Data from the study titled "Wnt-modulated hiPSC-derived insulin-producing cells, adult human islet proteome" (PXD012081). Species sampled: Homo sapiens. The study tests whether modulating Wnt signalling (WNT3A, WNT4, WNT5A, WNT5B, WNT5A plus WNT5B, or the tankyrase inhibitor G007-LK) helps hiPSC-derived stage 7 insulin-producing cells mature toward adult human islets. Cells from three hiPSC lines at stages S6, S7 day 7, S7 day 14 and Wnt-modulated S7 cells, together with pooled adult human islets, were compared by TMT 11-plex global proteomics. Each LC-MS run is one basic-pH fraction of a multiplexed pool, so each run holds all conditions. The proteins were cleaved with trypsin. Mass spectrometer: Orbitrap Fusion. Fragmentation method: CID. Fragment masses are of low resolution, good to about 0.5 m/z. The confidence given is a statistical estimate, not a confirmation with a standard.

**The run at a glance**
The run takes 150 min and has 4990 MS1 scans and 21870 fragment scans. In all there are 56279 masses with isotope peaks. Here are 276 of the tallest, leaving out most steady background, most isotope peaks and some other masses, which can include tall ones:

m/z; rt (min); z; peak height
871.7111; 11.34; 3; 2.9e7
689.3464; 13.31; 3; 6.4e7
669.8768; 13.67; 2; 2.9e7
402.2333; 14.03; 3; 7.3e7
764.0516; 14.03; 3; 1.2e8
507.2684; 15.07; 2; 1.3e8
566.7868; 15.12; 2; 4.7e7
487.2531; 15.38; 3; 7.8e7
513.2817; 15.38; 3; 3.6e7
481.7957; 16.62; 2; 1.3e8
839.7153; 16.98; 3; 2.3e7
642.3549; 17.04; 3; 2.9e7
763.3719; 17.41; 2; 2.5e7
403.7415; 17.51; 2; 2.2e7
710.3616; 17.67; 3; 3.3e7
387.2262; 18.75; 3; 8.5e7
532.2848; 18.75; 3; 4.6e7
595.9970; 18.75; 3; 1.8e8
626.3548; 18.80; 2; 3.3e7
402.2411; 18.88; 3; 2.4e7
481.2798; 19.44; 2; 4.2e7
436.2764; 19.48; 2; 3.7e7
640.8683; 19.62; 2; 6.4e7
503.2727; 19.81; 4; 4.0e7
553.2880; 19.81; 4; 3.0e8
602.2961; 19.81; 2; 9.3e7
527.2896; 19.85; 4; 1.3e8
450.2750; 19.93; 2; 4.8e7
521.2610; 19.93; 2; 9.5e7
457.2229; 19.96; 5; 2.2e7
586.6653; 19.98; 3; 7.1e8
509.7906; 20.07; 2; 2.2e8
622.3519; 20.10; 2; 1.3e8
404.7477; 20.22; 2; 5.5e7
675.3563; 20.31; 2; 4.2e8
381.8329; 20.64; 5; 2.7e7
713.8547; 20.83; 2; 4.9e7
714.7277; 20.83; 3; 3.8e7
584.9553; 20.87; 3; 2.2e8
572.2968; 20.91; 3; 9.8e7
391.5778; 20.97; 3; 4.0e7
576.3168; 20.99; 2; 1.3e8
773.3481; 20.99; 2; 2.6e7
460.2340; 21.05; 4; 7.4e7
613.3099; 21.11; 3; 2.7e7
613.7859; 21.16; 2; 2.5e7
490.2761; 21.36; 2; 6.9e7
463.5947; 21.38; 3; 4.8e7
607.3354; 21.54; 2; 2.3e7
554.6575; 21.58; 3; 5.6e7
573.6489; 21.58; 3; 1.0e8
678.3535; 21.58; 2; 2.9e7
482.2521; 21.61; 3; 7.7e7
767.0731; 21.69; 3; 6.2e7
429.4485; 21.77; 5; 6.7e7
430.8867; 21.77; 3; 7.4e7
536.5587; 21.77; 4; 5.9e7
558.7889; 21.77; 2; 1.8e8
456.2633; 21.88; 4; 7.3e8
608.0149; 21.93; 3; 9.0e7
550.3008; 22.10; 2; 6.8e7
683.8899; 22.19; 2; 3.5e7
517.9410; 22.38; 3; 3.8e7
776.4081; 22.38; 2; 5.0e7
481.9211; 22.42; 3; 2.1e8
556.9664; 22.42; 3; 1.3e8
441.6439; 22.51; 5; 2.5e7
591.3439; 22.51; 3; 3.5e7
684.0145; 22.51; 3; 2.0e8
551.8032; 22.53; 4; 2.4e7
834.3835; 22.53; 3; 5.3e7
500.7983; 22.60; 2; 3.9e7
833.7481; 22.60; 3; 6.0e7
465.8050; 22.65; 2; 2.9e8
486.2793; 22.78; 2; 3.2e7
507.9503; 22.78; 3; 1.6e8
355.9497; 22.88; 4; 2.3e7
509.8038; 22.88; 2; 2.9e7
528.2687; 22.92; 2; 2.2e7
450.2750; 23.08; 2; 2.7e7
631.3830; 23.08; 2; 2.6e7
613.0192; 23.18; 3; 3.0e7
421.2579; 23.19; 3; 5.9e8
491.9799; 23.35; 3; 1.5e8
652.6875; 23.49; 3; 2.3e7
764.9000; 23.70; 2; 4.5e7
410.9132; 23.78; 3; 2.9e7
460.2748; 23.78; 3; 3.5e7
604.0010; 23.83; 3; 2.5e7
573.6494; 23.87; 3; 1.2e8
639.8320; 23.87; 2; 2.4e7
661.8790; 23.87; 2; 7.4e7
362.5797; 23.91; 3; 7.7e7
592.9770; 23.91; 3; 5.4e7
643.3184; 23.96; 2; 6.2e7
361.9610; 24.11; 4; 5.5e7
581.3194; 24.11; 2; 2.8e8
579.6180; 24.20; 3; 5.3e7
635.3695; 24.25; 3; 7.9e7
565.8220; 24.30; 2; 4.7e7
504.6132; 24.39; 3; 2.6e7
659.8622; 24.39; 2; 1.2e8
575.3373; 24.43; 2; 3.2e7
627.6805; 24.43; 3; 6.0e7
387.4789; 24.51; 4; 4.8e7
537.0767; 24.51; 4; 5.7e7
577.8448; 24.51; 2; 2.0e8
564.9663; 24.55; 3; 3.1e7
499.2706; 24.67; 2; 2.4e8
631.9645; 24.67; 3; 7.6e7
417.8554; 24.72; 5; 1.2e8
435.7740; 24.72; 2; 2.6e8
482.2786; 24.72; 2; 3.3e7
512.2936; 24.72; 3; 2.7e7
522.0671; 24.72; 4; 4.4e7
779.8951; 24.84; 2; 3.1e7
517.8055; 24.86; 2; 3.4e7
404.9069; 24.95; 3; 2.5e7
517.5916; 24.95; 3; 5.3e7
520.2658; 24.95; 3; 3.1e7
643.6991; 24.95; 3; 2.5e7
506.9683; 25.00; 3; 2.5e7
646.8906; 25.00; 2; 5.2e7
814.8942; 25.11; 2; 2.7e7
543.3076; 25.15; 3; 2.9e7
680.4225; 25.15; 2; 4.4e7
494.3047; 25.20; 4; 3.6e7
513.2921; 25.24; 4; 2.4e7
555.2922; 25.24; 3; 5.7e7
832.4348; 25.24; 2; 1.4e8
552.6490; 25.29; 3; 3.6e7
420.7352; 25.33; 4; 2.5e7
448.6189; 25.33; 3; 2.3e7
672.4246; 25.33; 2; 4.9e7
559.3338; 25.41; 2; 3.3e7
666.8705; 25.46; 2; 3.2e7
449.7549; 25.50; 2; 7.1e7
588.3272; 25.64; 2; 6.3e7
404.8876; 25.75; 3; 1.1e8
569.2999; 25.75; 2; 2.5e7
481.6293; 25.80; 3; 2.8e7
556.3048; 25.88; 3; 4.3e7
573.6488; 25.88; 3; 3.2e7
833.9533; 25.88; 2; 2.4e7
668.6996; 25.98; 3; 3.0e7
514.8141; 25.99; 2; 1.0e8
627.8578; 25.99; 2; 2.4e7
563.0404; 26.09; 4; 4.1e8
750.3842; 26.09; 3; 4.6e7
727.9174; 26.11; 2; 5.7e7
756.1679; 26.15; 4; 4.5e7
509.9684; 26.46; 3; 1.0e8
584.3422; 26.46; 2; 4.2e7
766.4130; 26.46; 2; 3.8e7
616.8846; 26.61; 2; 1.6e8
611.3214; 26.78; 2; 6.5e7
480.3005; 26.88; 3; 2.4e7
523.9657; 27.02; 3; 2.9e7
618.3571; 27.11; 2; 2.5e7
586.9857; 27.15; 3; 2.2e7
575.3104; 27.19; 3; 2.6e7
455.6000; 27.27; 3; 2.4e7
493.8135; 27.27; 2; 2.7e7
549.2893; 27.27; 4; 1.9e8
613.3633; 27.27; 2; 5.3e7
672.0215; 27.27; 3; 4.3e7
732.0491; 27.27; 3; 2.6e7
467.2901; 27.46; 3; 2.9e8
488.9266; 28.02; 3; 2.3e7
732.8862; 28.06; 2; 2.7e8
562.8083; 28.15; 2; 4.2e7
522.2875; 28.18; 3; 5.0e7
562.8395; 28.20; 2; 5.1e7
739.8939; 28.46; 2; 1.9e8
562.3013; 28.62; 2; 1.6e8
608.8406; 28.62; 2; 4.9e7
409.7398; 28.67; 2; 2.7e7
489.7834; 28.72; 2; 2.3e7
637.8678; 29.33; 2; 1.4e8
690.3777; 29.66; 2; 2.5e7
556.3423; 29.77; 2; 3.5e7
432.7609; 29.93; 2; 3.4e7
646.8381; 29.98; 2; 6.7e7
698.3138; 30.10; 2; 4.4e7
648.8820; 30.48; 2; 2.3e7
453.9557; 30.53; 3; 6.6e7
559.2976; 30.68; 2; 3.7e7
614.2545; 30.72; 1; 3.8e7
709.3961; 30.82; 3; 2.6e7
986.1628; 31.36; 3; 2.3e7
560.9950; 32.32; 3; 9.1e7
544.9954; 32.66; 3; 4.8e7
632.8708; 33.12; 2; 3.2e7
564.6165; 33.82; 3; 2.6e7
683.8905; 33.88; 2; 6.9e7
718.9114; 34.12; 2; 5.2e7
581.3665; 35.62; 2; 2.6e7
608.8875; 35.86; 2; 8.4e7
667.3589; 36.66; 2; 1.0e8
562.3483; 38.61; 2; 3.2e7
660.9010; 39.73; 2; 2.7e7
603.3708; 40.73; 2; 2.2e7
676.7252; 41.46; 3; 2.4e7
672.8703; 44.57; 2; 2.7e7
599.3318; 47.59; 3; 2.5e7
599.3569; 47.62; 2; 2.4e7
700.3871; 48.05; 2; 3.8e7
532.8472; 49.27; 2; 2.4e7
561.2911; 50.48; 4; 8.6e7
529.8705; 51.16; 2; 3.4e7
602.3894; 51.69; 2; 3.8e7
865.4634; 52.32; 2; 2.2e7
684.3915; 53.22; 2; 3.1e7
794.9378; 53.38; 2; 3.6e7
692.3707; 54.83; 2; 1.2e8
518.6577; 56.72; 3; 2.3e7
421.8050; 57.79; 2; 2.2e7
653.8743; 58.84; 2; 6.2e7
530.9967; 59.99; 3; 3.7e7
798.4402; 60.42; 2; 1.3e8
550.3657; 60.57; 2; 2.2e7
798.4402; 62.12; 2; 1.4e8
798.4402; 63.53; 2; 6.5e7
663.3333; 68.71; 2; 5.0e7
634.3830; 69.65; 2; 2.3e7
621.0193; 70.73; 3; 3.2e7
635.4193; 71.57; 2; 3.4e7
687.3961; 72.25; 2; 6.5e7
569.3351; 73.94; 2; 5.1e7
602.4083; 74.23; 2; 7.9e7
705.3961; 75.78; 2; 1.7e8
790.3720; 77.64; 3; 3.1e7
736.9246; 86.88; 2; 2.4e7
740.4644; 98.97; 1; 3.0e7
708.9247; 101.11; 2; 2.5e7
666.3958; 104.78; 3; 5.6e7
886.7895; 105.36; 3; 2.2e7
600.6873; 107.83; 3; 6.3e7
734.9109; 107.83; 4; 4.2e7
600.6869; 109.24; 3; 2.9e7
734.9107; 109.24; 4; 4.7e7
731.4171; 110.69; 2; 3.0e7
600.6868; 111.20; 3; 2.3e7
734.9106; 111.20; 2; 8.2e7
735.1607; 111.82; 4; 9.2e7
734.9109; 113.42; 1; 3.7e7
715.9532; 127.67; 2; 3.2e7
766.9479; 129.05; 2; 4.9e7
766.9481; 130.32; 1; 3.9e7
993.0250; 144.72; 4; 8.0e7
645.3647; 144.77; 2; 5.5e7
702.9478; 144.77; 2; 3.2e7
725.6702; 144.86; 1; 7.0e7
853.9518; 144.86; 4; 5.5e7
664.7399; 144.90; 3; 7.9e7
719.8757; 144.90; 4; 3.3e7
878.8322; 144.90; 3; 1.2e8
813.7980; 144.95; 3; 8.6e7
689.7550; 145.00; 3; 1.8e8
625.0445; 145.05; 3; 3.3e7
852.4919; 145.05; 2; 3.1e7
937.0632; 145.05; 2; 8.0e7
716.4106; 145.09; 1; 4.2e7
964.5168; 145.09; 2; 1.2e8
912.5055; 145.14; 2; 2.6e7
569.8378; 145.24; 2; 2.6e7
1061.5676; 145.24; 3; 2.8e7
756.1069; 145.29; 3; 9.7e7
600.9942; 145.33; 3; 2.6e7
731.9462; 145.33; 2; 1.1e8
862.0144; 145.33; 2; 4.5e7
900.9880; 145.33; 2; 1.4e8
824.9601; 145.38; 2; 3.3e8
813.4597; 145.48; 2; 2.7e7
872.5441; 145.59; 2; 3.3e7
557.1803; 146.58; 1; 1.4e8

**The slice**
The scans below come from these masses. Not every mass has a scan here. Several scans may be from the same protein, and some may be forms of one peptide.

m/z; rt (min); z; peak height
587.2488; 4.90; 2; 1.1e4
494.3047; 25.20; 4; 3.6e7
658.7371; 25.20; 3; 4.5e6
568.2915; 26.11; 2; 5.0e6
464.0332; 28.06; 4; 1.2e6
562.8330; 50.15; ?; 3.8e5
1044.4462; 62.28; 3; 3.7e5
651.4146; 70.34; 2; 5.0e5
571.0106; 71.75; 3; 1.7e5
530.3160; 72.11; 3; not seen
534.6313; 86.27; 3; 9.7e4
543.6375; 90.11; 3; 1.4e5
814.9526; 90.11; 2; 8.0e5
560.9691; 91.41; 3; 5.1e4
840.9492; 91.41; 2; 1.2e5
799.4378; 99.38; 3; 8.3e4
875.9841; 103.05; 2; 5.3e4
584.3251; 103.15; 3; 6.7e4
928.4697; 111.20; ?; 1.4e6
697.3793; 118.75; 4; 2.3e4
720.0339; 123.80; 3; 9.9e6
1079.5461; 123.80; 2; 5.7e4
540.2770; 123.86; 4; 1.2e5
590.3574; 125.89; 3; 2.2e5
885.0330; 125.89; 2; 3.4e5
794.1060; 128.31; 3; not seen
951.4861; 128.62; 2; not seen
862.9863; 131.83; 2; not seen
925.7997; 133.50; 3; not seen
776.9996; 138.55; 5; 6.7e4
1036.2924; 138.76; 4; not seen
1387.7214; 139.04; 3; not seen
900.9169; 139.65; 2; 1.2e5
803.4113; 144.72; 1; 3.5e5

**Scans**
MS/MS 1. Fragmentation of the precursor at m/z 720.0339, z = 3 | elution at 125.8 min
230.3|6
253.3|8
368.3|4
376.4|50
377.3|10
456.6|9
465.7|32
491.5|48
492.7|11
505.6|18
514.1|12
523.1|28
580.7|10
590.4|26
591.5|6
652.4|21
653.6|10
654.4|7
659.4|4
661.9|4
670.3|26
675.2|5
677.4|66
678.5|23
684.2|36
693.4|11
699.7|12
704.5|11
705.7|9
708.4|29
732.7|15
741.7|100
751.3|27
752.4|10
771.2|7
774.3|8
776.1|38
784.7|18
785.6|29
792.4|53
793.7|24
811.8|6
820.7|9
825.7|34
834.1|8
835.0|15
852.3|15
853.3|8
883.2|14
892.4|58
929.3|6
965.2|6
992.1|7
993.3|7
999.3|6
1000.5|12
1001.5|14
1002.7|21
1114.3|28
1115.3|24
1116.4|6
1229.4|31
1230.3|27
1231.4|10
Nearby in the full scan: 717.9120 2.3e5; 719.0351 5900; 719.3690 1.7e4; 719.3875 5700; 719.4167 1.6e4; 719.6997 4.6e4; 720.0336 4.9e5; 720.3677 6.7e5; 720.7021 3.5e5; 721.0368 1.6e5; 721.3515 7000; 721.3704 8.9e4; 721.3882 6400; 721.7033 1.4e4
Fragment annotation: 376.4 = y1 | 590.4 = y3 | 677.4 = y4 | 792.4 = y5 | 929.3 = y6 | 465.7 = y6++ | 523.1 = y7++ | 580.7 = y8++ | 704.5 = y10++ | 652.4 = b4 | 751.3 = b5 | 852.3 = b6 | 999.3 = b7 | 1229.4 = b9 | 684.2 = b10++ | 741.7 = b11++ | 784.7 = b12++ | 892.4 = b14++ | 659.4 = y4-H2O | 774.3 = y5-H2O | 776.1 = b12-H2O++ | 825.7 = b13-H2O++ | 491.5 = y2 or b7-H2O++ | 377.3 = y1 13C | 591.5 = y3 13C | 653.6 = b4 13C | 678.5 = y4 13C | 752.4 = b5 13C | 853.3 = b6 13C | 1230.3 = b9 13C
Sequence: [TMT6plex]-GFAFVTFDDHDSVDK[TMT6plex]
Posterior probability: 99%
From: Heterogeneous nuclear ribonucleoprotein A1 (HNRNPA1, P09651) (or a close relative)

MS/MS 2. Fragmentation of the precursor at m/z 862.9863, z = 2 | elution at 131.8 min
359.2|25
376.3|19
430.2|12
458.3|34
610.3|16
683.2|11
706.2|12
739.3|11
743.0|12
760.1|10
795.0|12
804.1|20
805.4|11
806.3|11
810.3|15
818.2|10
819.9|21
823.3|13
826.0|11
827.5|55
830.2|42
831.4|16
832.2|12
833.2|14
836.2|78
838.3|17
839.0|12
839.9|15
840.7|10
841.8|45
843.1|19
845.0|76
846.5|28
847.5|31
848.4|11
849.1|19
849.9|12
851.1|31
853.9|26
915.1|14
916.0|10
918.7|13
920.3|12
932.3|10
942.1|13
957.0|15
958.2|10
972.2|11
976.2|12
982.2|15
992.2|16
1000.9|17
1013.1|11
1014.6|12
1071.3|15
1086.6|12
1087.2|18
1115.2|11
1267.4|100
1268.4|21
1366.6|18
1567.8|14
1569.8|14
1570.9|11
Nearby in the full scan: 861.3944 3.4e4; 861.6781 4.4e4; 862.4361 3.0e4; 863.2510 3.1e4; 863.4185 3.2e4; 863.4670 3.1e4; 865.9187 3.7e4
Fragment annotation: 376.3 = y1 | 610.3 = y3 | 739.3 = y4 | 810.3 = y5 | 1267.4 = y9 | 1366.6 = y10 | 359.2 = b1 | 458.3 = b2 | 430.2 = a2 | 853.9 = prec-H2O++ | 1268.4 = y9 13C
Sequence: [TMT6plex]-EVPVNFAEFSK[TMT6plex]
Posterior probability: 99%
From: High mobility group protein B3 (HMGB3, O15347)

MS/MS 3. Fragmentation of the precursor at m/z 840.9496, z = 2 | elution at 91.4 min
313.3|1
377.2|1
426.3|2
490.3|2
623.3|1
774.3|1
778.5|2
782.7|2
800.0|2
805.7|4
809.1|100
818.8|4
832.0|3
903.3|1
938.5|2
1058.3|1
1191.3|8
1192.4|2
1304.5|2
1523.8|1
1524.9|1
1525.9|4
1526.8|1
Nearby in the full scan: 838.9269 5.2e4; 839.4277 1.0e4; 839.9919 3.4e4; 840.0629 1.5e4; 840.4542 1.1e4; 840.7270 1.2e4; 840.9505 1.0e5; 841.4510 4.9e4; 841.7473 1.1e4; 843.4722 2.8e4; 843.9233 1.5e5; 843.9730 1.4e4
Fragment annotation: 938.5 = y10 | 1191.3 = y13 | 377.2 = b1 | 490.3 = b2 | 832.0 = prec-H2O++ | 1192.4 = y13 13C
Sequence: [TMT6plex]-M[Oxidation]LPGVGVFGTGSSAR
Posterior probability: 90%
From: Glucose-fructose oxidoreductase domain-containing protein 2 (GFOD2, Q3B7J2)

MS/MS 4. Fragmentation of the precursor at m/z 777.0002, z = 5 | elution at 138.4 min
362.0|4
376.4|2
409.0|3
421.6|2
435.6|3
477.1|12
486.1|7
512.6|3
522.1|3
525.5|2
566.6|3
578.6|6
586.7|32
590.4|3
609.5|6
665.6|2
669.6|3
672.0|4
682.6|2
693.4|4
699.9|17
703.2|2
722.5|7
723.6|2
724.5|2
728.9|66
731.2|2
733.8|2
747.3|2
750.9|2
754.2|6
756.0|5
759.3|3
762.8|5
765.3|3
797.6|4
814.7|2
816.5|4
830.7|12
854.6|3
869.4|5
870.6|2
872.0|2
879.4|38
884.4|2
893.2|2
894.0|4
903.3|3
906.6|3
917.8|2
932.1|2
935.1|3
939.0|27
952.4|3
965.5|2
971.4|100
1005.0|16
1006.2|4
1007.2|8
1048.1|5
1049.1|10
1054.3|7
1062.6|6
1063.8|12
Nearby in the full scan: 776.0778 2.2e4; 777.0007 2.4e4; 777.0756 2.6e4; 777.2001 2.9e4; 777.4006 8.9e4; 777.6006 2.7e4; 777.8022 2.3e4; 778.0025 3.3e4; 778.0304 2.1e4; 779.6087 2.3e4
Fragment annotation: 879.4 = y16++ | 699.9 = y19+++ | 939.0 = y29+++ | 971.4 = y30+++ | 1005.0 = y31+++ | 609.5 = b3 | 722.5 = b4 | 477.1 = b6-H2O++ | 830.7 = y15++ or y24+++ | 723.6 = b4 13C
Sequence: [TMT6plex]-HLEIFTPPGGGGHGGAAPELPPAQPRPDAGGDFYLR
Posterior probability: 90%
From: Forkhead box protein K2 (FOXK2, Q01167)

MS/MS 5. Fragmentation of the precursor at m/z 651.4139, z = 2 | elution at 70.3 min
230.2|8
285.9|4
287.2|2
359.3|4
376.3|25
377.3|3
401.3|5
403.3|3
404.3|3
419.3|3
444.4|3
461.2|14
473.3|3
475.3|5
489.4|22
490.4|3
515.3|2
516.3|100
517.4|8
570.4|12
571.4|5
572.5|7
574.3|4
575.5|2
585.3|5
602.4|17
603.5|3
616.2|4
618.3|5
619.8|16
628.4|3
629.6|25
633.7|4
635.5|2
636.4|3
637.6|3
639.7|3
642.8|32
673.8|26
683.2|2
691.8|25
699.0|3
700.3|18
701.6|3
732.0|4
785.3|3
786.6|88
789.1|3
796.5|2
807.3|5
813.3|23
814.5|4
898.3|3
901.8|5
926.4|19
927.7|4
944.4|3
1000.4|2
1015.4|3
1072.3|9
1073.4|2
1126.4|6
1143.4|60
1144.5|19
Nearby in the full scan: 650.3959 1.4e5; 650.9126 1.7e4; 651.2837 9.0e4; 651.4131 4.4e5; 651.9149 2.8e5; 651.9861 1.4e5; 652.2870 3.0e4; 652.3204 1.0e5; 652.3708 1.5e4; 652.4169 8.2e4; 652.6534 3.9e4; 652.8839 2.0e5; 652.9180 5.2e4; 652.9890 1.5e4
Fragment annotation: 376.3 = y1 | 489.4 = y2 | 602.4 = y3 | 673.8 = y4 | 786.6 = y5 | 901.8 = y6 | 287.2 = b1 | 401.3 = b2 | 516.3 = b3 | 629.6 = b4 | 700.3 = b5 | 813.3 = b6 | 926.4 = b7 | 359.3 = y1-NH3 | 796.5 = b6-NH3 | 642.8 = prec-H2O++ | 377.3 = y1 13C | 490.4 = y2 13C | 517.4 = b3 13C | 603.5 = y3 13C | 814.5 = b6 13C
Sequence: [TMT6plex]-GNDIALLK[TMT6plex]
Posterior probability: 55%
Also possible: [TMT6plex]-GNDIALIK[TMT6plex] (45%)
From: Chymotrypsin-like elastase family member 2A (CELA2A, P08217) (or a close relative)

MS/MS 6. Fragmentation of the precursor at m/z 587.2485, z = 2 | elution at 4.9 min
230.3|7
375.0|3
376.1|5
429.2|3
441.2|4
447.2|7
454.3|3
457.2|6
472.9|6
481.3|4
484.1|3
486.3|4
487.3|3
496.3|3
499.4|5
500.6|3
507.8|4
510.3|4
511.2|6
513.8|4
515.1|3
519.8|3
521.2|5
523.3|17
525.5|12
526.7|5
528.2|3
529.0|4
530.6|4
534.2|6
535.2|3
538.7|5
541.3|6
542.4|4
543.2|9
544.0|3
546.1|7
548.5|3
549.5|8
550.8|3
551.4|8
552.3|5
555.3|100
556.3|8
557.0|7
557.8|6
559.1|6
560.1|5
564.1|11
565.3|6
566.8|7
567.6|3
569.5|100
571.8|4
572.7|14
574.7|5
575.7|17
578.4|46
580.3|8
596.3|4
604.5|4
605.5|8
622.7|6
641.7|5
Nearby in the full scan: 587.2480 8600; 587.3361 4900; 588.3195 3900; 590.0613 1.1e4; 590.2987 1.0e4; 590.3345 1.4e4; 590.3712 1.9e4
Fragment annotation: none
Sequence: unidentified

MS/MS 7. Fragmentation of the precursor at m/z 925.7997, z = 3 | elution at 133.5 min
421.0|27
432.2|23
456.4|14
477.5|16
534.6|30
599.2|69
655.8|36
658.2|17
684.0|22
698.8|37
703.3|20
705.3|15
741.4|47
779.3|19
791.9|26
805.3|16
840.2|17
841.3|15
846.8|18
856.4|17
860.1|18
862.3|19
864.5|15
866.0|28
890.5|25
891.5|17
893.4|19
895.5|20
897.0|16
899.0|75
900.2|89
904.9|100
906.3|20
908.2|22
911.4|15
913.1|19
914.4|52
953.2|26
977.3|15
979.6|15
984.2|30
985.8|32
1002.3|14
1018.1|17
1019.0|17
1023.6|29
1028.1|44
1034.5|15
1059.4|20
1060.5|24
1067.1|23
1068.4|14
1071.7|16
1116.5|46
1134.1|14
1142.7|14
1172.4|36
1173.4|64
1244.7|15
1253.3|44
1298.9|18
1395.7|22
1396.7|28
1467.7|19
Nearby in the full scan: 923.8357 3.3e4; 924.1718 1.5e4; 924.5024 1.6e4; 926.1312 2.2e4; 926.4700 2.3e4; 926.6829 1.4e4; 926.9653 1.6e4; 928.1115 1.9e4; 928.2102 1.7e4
Fragment annotation: 432.2 = y3 | 658.2 = y5 | 805.3 = y6 | 705.3 = y11++ | 703.3 = b5 | 421.0 = b6++ | 477.5 = b7++ | 534.6 = b8++ | 599.2 = b9++ | 655.8 = b10++ | 684.0 = b11++ | 741.4 = b12++ | 985.8 = b16++ | 1059.4 = b17++ | 1116.5 = b18++ | 1172.4 = b19++
Sequence: [TMT6plex]-DTGTVHLNELGNTQNFM[Oxidation]LLC[Carbamidomethyl]PR
Posterior probability: 99%
From: Pre-rRNA-processing protein TSR1 homolog (TSR1, Q2NL82)

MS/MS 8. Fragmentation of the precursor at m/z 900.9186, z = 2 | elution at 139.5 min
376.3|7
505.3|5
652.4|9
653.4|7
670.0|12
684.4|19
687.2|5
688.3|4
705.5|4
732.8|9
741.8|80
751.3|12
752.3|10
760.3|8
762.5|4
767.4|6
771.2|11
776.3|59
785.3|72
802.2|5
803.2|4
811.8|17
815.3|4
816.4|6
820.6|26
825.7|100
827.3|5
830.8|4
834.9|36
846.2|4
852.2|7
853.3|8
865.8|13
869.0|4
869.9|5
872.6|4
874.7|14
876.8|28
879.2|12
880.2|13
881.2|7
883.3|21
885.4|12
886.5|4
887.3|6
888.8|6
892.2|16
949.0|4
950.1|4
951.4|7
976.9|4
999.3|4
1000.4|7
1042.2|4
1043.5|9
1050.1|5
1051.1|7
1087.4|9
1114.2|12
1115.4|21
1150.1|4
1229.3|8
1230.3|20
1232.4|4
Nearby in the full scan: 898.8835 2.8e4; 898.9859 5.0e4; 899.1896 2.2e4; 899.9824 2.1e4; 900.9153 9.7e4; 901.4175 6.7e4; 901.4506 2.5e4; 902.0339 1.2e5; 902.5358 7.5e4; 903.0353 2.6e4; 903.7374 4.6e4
Relative to scan 1, the neutral mass is about 357.26 Da lighter. Shared peaks include scan 1's b4, b5 and b11++.
Fragment annotation: 687.2 = y6 | 802.2 = y7 | 505.3 = b3 | 652.4 = b4 | 751.3 = b5 | 741.8 = b11++ | 785.3 = b12++ | 834.9 = b13++ | 892.2 = prec-H2O++
Sequence: [TMT6plex]-GFAFVTFDDHDSVD
Posterior probability: 99%
From: Heterogeneous nuclear ribonucleoprotein A1 (HNRNPA1, P09651) (or a close relative)

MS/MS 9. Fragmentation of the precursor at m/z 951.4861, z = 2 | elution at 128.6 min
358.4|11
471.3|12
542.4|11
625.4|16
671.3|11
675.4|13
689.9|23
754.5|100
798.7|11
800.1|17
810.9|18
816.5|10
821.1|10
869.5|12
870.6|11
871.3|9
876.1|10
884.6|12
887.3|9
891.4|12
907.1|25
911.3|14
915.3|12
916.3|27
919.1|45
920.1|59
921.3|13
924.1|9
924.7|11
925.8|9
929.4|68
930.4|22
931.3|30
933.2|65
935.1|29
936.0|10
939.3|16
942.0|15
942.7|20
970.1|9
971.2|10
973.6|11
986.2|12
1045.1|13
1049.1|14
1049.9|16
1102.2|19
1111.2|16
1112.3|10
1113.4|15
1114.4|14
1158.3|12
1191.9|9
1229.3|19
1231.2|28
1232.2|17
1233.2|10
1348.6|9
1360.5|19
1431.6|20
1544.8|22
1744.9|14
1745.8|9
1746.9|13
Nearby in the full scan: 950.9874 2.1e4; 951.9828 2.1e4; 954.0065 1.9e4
Fragment annotation: 971.2 = y8 | 1102.2 = y9 | 1231.2 = y10 | 1360.5 = y11 | 1431.6 = y12 | 671.3 = b4 | 800.1 = b5 | 931.3 = b6 | 1045.1 = b7 | 1158.3 = b8 | 1229.3 = b9 | 1232.2 = y10 13C
Sequence: [TMT6plex]-QLAEEMNIAFYTSR
Posterior probability: 99%
From: Glucose-fructose oxidoreductase domain-containing protein 2 (GFOD2, Q3B7J2)

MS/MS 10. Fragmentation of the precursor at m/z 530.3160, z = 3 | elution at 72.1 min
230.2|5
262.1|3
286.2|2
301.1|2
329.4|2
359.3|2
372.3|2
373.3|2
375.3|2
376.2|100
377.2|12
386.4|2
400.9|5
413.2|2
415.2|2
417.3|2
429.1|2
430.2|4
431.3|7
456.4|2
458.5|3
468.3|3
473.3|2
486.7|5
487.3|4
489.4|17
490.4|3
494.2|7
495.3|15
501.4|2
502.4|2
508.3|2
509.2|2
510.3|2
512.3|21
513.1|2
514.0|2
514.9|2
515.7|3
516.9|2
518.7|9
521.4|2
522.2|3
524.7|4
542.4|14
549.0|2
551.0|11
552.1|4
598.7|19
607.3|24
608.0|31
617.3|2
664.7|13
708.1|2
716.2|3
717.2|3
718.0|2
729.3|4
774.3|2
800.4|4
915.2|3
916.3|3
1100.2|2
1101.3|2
Fragment annotation: 376.2 = y1 | 489.4 = y2 | 617.3 = y3 | 729.3 = b5 | 800.4 = b6 | 400.9 = b6++ | 458.5 = b7++ | 551.0 = b9++ | 607.3 = b10++ | 359.3 = y1-NH3 | 377.2 = y1 13C | 490.4 = y2 13C
Sequence: [TMT6plex]-LLSADADGQIK[TMT6plex]
Posterior probability: 99%
From: Mediator of RNA polymerase II transcription subunit 16 (MED16, Q9Y2X0)

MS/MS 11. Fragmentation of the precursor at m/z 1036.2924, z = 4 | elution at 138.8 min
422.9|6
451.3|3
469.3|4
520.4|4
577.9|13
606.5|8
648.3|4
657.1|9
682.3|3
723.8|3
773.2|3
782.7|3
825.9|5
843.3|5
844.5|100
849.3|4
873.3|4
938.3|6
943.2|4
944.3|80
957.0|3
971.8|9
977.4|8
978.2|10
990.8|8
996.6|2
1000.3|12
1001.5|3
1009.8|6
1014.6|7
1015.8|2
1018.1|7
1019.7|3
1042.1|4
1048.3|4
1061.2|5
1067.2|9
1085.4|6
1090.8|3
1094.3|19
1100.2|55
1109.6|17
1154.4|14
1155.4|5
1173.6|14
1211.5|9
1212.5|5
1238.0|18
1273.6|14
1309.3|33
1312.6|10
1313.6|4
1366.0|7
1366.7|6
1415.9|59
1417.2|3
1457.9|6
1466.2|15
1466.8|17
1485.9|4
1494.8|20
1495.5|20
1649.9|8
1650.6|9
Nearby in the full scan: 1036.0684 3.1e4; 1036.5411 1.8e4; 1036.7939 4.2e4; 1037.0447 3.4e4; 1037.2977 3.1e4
Fragment annotation: 648.3 = y4 | 844.5 = y6 | 1000.3 = y8 | 1154.4 = y10 | 577.9 = y10++ | 1211.5 = y11 | 606.5 = y11++ | 1312.6 = y12 | 657.1 = y12++ | 1085.4 = b9 | 1109.6 = b17++ | 1173.6 = b19++ | 1238.0 = b20++ | 1273.6 = b21++ | 1309.3 = b22++ | 1366.0 = b23++ | 1415.9 = b24++ | 1466.2 = b25++ | 1494.8 = b26++ | 1650.6 = y16-NH3 | 938.3 = b8-H2O | 1067.2 = b9-H2O | 1001.5 = y8 13C | 1155.4 = y10 13C | 1212.5 = y11 13C | 1313.6 = y12 13C
Sequence: [TMT6plex]-SVGDGET[Dehydrated]VEFDVVEGEK[TMT6plex]GAEAANVTGPGGVPVQGSK[TMT6plex]
Posterior probability: 20%
Also possible: [TMT6plex]-S[Dehydrated]VGDGETVEFDVVEGEK[TMT6plex]GAEAANVTGPGGVPVQGSK[TMT6plex] (5%)
From: Y-box-binding protein 1 (YBX1, P67809), if the peptide is right

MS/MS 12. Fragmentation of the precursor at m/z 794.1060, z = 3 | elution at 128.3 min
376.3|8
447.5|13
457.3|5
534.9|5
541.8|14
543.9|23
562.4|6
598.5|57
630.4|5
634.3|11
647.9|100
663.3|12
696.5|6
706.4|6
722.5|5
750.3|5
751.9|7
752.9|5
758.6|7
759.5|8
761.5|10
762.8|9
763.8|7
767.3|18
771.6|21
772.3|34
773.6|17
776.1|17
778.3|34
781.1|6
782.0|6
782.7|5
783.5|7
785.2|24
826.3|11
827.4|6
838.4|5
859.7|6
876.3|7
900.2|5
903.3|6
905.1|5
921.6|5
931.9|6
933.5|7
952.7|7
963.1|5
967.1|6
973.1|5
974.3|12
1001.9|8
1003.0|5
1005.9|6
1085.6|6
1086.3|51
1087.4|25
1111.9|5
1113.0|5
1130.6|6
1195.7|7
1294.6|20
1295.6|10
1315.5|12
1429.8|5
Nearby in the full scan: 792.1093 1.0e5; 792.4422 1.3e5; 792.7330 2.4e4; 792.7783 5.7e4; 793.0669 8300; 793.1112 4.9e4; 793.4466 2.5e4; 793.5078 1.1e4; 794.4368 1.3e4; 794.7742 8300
Fragment annotation: 376.3 = y1 | 447.5 = y2 | 562.4 = y3 | 663.3 = y4 | 826.3 = y5 | 1086.3 = y7 | 543.9 = y7++ | 630.4 = b3 | 541.8 = b7++ | 1195.7 = b8 | 598.5 = b8++ | 1294.6 = b9 | 647.9 = b9++ | 696.5 = b10++ | 778.3 = b11++ | 1087.4 = y7 13C | 1295.6 = b9 13C
Sequence: [TMT6plex]-RMLPPEELVPYYTDAK[TMT6plex]
Posterior probability: 99%
From: Large ribosomal subunit protein uL15m (MRPL15, Q9P015)

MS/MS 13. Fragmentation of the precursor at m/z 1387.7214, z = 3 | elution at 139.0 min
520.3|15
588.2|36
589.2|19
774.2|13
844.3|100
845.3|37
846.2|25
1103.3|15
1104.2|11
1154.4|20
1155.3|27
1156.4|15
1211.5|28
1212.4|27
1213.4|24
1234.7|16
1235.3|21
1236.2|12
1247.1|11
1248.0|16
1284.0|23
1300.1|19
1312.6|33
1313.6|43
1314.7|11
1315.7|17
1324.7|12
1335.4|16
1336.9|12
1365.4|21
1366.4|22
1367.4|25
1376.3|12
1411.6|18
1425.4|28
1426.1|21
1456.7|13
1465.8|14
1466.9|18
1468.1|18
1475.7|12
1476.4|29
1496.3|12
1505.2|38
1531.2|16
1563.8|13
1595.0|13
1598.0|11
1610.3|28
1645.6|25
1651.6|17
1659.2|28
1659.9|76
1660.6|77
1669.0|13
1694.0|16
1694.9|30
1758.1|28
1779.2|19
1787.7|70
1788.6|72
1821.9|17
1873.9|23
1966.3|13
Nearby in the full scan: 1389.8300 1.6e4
Fragment annotation: 520.3 = y3 | 844.3 = y6 | 1154.4 = y10 | 1211.5 = y11 | 1312.6 = y12 | 1411.6 = y13 | 1235.3 = y22++ | 1300.1 = y23++ | 1456.7 = y26++ | 1787.7 = y32++ | 1873.9 = y34++ | 588.2 = b4 | 774.2 = b6 | 1103.3 = b9 | 1365.4 = b11 | 1563.8 = b13 | 1247.1 = b20++ | 1425.4 = b24++ | 1475.7 = b25++ | 1659.2 = b30++ | 1821.9 = b33++ | 589.2 = b4 13C | 845.3 = y6 13C | 1104.2 = b9 13C | 1212.4 = y11 13C
Sequence: [TMT6plex]-SVGDGETVEFDVVEGEK[TMT6plex]GAEAAN[Deamidated]VTGPGGVPVQGSK[TMT6plex]
Posterior probability: 80%
From: Y-box-binding protein 1 (YBX1, P67809), if the peptide is right

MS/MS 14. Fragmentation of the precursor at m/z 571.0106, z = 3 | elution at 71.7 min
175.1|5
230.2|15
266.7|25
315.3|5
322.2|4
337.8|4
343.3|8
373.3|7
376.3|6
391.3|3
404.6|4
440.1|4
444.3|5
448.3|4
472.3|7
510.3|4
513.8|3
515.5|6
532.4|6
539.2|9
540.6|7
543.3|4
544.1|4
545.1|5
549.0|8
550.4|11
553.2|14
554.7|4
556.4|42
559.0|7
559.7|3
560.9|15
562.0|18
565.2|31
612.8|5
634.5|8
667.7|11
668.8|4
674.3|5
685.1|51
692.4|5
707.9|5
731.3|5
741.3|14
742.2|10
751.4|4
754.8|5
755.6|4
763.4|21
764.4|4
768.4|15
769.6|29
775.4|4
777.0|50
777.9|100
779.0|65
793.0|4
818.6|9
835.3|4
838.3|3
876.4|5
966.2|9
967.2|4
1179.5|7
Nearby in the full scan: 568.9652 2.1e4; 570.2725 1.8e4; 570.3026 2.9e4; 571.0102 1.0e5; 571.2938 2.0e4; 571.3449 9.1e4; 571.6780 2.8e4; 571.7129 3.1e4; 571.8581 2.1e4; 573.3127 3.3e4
Fragment annotation: 175.1 = y1 | 532.4 = y2 | 266.7 = y2++ | 835.3 = y5 | 510.3 = y7++ | 560.9 = y8++ | 634.5 = y9++ | 685.1 = y10++ | 343.3 = b1 | 444.3 = b2 | 692.4 = b4 | 763.4 = b5 | 876.4 = b6 | 1179.5 = b9 | 818.6 = y5-NH3 | 674.3 = b4-H2O | 315.3 = a1 | 565.2 = prec-H2O+++ | 764.4 = b5 13C
Sequence: [TMT6plex]-ITFTALSSEK[TMT6plex]R
Posterior probability: 99%
From: Forkhead box protein K2 (FOXK2, Q01167)

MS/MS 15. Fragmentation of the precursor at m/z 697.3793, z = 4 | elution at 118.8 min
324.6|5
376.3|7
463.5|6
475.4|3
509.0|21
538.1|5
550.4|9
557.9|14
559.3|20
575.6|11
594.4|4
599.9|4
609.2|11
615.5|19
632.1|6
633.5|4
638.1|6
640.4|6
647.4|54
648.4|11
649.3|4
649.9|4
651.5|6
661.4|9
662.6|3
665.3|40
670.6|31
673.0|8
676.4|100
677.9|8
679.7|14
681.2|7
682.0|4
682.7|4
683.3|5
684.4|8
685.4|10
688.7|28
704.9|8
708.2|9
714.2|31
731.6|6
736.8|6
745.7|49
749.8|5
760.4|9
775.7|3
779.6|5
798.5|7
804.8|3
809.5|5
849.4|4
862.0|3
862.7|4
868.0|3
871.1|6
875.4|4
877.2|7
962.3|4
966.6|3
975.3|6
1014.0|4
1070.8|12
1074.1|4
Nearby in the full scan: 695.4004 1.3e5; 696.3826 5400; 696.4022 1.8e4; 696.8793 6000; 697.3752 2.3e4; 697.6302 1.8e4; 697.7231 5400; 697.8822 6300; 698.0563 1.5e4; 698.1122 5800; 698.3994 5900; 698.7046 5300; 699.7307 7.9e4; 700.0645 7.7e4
Fragment annotation: 376.3 = y1 | 550.4 = y3 | 647.4 = y4 | 760.4 = y5 | 875.4 = y6 | 779.6 = y12++ | 557.9 = b5++ | 615.5 = b6++ | 688.7 = b7++ | 745.7 = b8++ | 575.6 = b10+++ | 609.2 = b11+++ | 1014.0 = b13++ | 676.4 = b13+++ | 1070.8 = b14++ | 714.2 = b14+++ | 648.4 = y4 13C
Sequence: [TMT6plex]-WEK[TMT6plex]PDDFIPHTSDLPSSK[TMT6plex]
Posterior probability: 99%
From: WW domain-binding protein 4 (WBP4, O75554)

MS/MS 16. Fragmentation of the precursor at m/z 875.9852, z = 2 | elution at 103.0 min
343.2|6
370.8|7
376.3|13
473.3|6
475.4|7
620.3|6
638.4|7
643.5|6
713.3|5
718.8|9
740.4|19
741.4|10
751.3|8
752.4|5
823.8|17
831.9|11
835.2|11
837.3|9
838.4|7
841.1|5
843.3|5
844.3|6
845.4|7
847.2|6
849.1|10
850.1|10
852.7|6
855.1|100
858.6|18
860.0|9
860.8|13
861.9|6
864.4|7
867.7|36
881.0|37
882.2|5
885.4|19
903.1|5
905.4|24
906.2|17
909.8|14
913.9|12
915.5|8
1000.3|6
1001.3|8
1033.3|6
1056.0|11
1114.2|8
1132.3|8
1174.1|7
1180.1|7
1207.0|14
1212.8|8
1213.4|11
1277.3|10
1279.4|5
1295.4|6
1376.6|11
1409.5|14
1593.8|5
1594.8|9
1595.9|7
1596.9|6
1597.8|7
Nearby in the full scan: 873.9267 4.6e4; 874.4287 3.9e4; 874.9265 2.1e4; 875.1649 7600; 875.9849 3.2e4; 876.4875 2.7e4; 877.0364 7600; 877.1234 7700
Fragment annotation: 376.3 = y1 | 475.4 = y2 | 638.4 = y3 | 837.3 = y5 | 343.2 = b1 | 751.3 = b4 | 752.4 = b4 13C
Sequence: [TMT6plex]-INYMYAQYVK[TMT6plex]
Posterior probability: 90%
From: cGMP-specific 3',5'-cyclic phosphodiesterase (PDE5A, O76074)

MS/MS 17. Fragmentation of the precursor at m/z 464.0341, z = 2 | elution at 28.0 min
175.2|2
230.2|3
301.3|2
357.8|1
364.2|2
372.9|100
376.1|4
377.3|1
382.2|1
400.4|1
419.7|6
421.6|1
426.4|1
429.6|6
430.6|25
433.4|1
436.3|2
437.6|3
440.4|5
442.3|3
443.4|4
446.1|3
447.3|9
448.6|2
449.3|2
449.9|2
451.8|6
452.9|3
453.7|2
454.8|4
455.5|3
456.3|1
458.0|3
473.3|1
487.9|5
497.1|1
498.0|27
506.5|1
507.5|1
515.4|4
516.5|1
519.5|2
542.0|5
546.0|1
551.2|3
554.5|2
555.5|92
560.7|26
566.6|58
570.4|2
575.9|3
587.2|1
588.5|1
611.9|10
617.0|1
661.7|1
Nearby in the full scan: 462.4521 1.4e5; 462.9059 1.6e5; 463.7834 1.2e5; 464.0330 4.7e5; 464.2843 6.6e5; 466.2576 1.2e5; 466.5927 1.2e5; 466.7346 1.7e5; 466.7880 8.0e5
Fragment annotation: none
Sequence: no confident match

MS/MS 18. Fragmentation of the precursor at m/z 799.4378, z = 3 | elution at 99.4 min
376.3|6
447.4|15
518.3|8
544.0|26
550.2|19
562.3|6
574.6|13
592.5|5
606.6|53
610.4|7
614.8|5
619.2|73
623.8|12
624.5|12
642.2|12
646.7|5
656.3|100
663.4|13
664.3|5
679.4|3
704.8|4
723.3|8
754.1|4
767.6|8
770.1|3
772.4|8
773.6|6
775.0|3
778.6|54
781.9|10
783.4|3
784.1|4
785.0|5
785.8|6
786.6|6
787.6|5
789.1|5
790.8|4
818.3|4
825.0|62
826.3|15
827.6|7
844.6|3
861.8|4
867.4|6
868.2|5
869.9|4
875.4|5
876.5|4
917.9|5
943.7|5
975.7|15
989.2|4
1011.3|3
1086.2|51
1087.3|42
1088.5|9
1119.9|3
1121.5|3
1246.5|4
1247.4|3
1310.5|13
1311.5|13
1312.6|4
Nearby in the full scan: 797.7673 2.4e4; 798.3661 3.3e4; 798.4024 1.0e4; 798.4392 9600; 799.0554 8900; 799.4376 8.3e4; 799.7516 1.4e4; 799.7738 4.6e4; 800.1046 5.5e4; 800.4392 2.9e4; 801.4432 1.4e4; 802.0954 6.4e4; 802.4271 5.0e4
Against scan 12, the neutral mass is about 16.00 Da heavier. Recurring here: that scan's y1, y2, y3, y4, y5 and y7. Shifted by that mass, divided by the ion's charge: that scan's b7++ to 550.2, b8++ to 606.6, b9 to 1310.5, b9++ to 656.3.
Fragment annotation: 376.3 = y1 | 447.4 = y2 | 562.3 = y3 | 663.4 = y4 | 826.3 = y5 | 1086.2 = y7 | 778.6 = y11++ | 550.2 = b7++ | 606.6 = b8++ | 1310.5 = b9 | 656.3 = b9++ | 785.8 = b11++ | 917.9 = b13++ | 975.7 = b14++ | 664.3 = y4 13C | 1087.3 = y7 13C
Sequence: [TMT6plex]-RM[Oxidation]LPPEELVPYYTDAK[TMT6plex]
Posterior probability: 99%
From: Large ribosomal subunit protein uL15m (MRPL15, Q9P015)

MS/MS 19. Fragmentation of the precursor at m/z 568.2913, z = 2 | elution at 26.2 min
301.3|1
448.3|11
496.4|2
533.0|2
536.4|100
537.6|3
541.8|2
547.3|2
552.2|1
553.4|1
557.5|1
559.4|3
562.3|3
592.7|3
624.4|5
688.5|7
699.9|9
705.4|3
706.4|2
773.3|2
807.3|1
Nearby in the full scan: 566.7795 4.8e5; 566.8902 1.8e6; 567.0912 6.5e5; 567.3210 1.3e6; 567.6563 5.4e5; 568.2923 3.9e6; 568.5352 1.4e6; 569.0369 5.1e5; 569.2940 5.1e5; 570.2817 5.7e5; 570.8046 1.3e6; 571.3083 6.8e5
Fragment annotation: 688.5 = b4 | 448.3 = y3 or a2 | 559.4 = prec-H2O++
Sequence: [TMT6plex]-VM[Oxidation]PDSWR
Posterior probability: 90%
From: Phosphatidylserine lipase ABHD16A (ABHD16A, O95870)

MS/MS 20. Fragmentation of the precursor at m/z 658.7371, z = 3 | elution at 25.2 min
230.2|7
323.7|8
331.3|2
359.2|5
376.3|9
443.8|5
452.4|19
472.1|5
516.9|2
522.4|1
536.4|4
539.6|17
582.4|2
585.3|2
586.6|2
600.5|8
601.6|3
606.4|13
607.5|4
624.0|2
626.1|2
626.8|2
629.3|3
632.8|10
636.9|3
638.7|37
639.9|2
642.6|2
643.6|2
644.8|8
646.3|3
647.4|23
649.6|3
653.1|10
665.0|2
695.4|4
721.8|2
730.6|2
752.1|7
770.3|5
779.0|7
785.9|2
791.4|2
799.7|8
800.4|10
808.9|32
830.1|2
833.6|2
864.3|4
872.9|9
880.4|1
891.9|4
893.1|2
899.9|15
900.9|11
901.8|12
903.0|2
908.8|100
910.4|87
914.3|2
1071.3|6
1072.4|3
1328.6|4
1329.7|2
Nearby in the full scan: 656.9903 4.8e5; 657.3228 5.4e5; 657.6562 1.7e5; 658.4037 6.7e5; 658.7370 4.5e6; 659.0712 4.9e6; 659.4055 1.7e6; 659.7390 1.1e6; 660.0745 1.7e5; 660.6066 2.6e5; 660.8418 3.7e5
Fragment annotation: 376.3 = y1 | 646.3 = y3 | 323.7 = y3++ | 452.4 = y5++ | 695.4 = y7++ | 752.1 = y8++ | 808.9 = y9++ | 539.6 = y9+++ | 585.3 = b3 | 536.4 = b5++ | 600.5 = b6++ | 665.0 = b7++ | 800.4 = b9++ | 629.3 = y3-NH3 | 653.1 = prec-H2O+++
Sequence: [TMT6plex]-EILK[TMT6plex]EQENRK[TMT6plex]
Posterior probability: 99%
From: Parkinson disease protein 7 (PARK7, Q99497)

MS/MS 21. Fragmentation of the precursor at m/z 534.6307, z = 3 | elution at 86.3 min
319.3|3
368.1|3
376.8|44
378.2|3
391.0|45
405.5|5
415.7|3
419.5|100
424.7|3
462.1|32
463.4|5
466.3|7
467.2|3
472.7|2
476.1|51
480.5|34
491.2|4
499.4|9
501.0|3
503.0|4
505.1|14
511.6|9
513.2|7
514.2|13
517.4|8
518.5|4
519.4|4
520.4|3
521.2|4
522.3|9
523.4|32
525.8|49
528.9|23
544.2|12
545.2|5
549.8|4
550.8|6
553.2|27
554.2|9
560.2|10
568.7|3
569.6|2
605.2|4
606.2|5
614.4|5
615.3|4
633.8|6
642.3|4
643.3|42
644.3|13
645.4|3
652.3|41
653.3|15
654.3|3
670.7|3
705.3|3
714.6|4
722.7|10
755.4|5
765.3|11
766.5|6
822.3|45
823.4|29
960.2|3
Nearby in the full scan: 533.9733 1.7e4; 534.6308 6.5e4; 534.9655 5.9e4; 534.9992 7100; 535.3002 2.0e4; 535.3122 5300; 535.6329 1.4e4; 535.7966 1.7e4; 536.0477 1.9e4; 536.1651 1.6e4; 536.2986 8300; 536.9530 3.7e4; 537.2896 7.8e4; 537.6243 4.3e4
Fragment annotation: 466.3 = y4 | 553.2 = y5 | 652.3 = y6 | 765.3 = y7 | 822.3 = y8 | 480.5 = y9++ | 544.2 = b2 | 643.3 = b3 | 391.0 = b4++ | 419.5 = b5++ | 476.1 = b6++ | 525.8 = b7++ | 642.3 = b9++ | 560.2 = b8-NH3++ or b8-H2O++ | 528.9 = prec-H2O+++ | 545.2 = b2 13C | 554.2 = y5 13C | 644.3 = b3 13C | 653.3 = y6 13C | 766.5 = y7 13C | 823.4 = y8 13C
Sequence: [TMT6plex]-WQVHGIVSFGSR
Posterior probability: 99%
From: Chymotrypsin-like elastase family member 2A (CELA2A, P08217)

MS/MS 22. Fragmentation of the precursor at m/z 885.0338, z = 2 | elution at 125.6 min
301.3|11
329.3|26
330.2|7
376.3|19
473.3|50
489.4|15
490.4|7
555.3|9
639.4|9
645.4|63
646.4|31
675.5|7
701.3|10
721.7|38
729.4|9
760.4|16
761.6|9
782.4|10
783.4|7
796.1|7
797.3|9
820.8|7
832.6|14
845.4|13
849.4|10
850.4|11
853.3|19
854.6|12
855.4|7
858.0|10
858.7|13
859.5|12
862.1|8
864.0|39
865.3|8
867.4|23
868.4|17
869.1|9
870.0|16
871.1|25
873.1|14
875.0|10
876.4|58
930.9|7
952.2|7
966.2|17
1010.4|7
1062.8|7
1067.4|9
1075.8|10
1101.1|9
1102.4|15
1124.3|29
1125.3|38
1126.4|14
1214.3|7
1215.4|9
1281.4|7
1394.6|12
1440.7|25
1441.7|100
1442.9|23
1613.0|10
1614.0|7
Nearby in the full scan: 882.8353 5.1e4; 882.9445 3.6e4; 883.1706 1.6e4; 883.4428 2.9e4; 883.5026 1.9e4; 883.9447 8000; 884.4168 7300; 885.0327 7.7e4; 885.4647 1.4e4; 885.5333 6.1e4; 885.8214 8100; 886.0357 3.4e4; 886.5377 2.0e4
Fragment annotation: 376.3 = y1 | 489.4 = y2 | 645.4 = y4 | 760.4 = y5 | 1440.7 = y11 | 329.3 = b1 | 555.3 = b3 | 782.4 = b5 | 301.3 = a1 | 876.4 = prec-H2O++ | 646.4 = y4 13C | 761.6 = y5 13C
Sequence: [TMT6plex]-VPELNVQN[Deamidated]GVLK[TMT6plex]
Posterior probability: 98%
From: Splicing factor 3B subunit 1 (SF3B1, O75533)

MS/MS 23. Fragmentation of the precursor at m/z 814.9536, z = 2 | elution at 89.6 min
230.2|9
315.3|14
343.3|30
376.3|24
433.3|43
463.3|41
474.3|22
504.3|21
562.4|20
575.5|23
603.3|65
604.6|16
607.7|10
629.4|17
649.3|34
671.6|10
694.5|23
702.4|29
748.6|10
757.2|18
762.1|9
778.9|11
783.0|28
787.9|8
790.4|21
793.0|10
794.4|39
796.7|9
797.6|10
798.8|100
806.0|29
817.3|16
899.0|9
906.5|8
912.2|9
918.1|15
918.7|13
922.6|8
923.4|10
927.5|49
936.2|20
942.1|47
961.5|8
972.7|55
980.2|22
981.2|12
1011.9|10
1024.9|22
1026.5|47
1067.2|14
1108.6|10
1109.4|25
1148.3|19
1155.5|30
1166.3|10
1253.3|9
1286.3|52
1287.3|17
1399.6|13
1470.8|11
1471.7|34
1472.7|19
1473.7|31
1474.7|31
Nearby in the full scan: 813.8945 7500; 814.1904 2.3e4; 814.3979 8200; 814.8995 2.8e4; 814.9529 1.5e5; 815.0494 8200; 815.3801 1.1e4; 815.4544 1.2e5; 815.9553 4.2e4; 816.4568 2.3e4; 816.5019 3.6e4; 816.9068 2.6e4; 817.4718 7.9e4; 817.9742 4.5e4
Fragment annotation: 376.3 = y1 | 463.3 = y2 | 562.4 = y3 | 649.3 = y4 | 927.5 = y6 | 1026.5 = y7 | 1155.5 = y8 | 1286.3 = y9 | 343.3 = b1 | 474.3 = b2 | 603.3 = b3 | 702.4 = b4 | 817.3 = b5 | 315.3 = a1 | 575.5 = a3 | 806.0 = prec-H2O++ | 1287.3 = y9 13C
Sequence: [TMT6plex]-IMEVDYSVSK[TMT6plex]
Posterior probability: 99%
From: Insulin-like growth factor 2 mRNA-binding protein 2 (IGF2BP2, Q9Y6M1)

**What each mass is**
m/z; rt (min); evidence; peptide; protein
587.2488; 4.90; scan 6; unassigned; -
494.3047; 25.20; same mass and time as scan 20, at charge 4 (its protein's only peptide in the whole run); [TMT6plex]-EILK[TMT6plex]EQENRK[TMT6plex]; PARK7 (rests on one peptide)
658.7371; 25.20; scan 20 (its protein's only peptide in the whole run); [TMT6plex]-EILK[TMT6plex]EQENRK[TMT6plex]; PARK7 (rests on one peptide)
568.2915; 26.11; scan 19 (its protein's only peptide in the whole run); [TMT6plex]-VM[Oxidation]PDSWR; ABHD16A (rests on one peptide)
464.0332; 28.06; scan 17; unassigned; -
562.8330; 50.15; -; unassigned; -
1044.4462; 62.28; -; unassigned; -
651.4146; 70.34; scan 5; [TMT6plex]-GNDIALLK[TMT6plex] (I or L uncertain); CELA2A (or a close relative)
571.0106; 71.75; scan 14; [TMT6plex]-ITFTALSSEK[TMT6plex]R; FOXK2
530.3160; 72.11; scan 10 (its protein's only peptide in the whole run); [TMT6plex]-LLSADADGQIK[TMT6plex]; MED16 (rests on one peptide)
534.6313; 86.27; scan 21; [TMT6plex]-WQVHGIVSFGSR; CELA2A
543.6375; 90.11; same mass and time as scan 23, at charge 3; [TMT6plex]-IMEVDYSVSK[TMT6plex]; IGF2BP2
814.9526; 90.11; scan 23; [TMT6plex]-IMEVDYSVSK[TMT6plex]; IGF2BP2
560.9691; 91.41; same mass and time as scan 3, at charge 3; [TMT6plex]-M[Oxidation]LPGVGVFGTGSSAR; GFOD2
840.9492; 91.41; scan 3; [TMT6plex]-M[Oxidation]LPGVGVFGTGSSAR; GFOD2
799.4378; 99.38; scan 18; [TMT6plex]-RM[Oxidation]LPPEELVPYYTDAK[TMT6plex]; MRPL15
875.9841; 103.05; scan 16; [TMT6plex]-INYMYAQYVK[TMT6plex]; PDE5A
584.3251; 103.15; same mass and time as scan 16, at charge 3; [TMT6plex]-INYMYAQYVK[TMT6plex]; PDE5A
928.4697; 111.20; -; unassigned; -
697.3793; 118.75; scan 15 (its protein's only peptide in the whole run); [TMT6plex]-WEK[TMT6plex]PDDFIPHTSDLPSSK[TMT6plex]; WBP4 (rests on one peptide)
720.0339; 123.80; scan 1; [TMT6plex]-GFAFVTFDDHDSVDK[TMT6plex]; HNRNPA1 (or a close relative)
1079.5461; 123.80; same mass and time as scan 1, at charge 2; [TMT6plex]-GFAFVTFDDHDSVDK[TMT6plex]; HNRNPA1 (or a close relative)
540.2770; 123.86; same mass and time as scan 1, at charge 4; [TMT6plex]-GFAFVTFDDHDSVDK[TMT6plex]; HNRNPA1 (or a close relative)
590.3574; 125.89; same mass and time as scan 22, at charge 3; [TMT6plex]-VPELNVQN[Deamidated]GVLK[TMT6plex]; SF3B1
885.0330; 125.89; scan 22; [TMT6plex]-VPELNVQN[Deamidated]GVLK[TMT6plex]; SF3B1
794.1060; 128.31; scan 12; [TMT6plex]-RMLPPEELVPYYTDAK[TMT6plex]; MRPL15
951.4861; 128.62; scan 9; [TMT6plex]-QLAEEMNIAFYTSR; GFOD2
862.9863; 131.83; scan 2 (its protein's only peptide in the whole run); [TMT6plex]-EVPVNFAEFSK[TMT6plex]; HMGB3 (rests on one peptide)
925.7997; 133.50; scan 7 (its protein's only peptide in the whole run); [TMT6plex]-DTGTVHLNELGNTQNFM[Oxidation]LLC[Carbamidomethyl]PR; TSR1 (rests on one peptide)
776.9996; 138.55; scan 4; [TMT6plex]-HLEIFTPPGGGGHGGAAPELPPAQPRPDAGGDFYLR; FOXK2
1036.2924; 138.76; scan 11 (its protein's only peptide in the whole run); [TMT6plex]-SVGDGET[Dehydrated]VEFDVVEGEK[TMT6plex]GAEAANVTGPGGVPVQGSK[TMT6plex] (only a guess); YBX1, if the peptide is right (rests on one peptide)
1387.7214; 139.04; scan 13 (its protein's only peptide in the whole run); [TMT6plex]-SVGDGETVEFDVVEGEK[TMT6plex]GAEAAN[Deamidated]VTGPGGVPVQGSK[TMT6plex] (uncertain); YBX1, if the peptide is right (rests on one peptide)
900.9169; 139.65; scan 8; [TMT6plex]-GFAFVTFDDHDSVD; HNRNPA1 (or a close relative)
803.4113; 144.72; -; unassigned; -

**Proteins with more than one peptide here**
- Scans 1 and 8: 2 peptides of Heterogeneous nuclear ribonucleoprotein A1 (HNRNPA1, P09651). These scans cover residues 147-161 of its 372 residues. Each could also come from a close relative.
- Scans 3 and 9: 2 peptides of Glucose-fructose oxidoreductase domain-containing protein 2 (GFOD2, Q3B7J2). These scans cover residues 3-17 and 43-56 of its 385 residues.
- Scans 4 and 14: 2 peptides of Forkhead box protein K2 (FOXK2, Q01167). These scans cover residues 79-114 and 152-162 of its 660 residues.
- Scans 5 and 21: 2 peptides of Chymotrypsin-like elastase family member 2A (CELA2A, P08217). These scans cover residues 119-126 and 229-240 of its 269 residues. 1 of the peptides could also come from a close relative.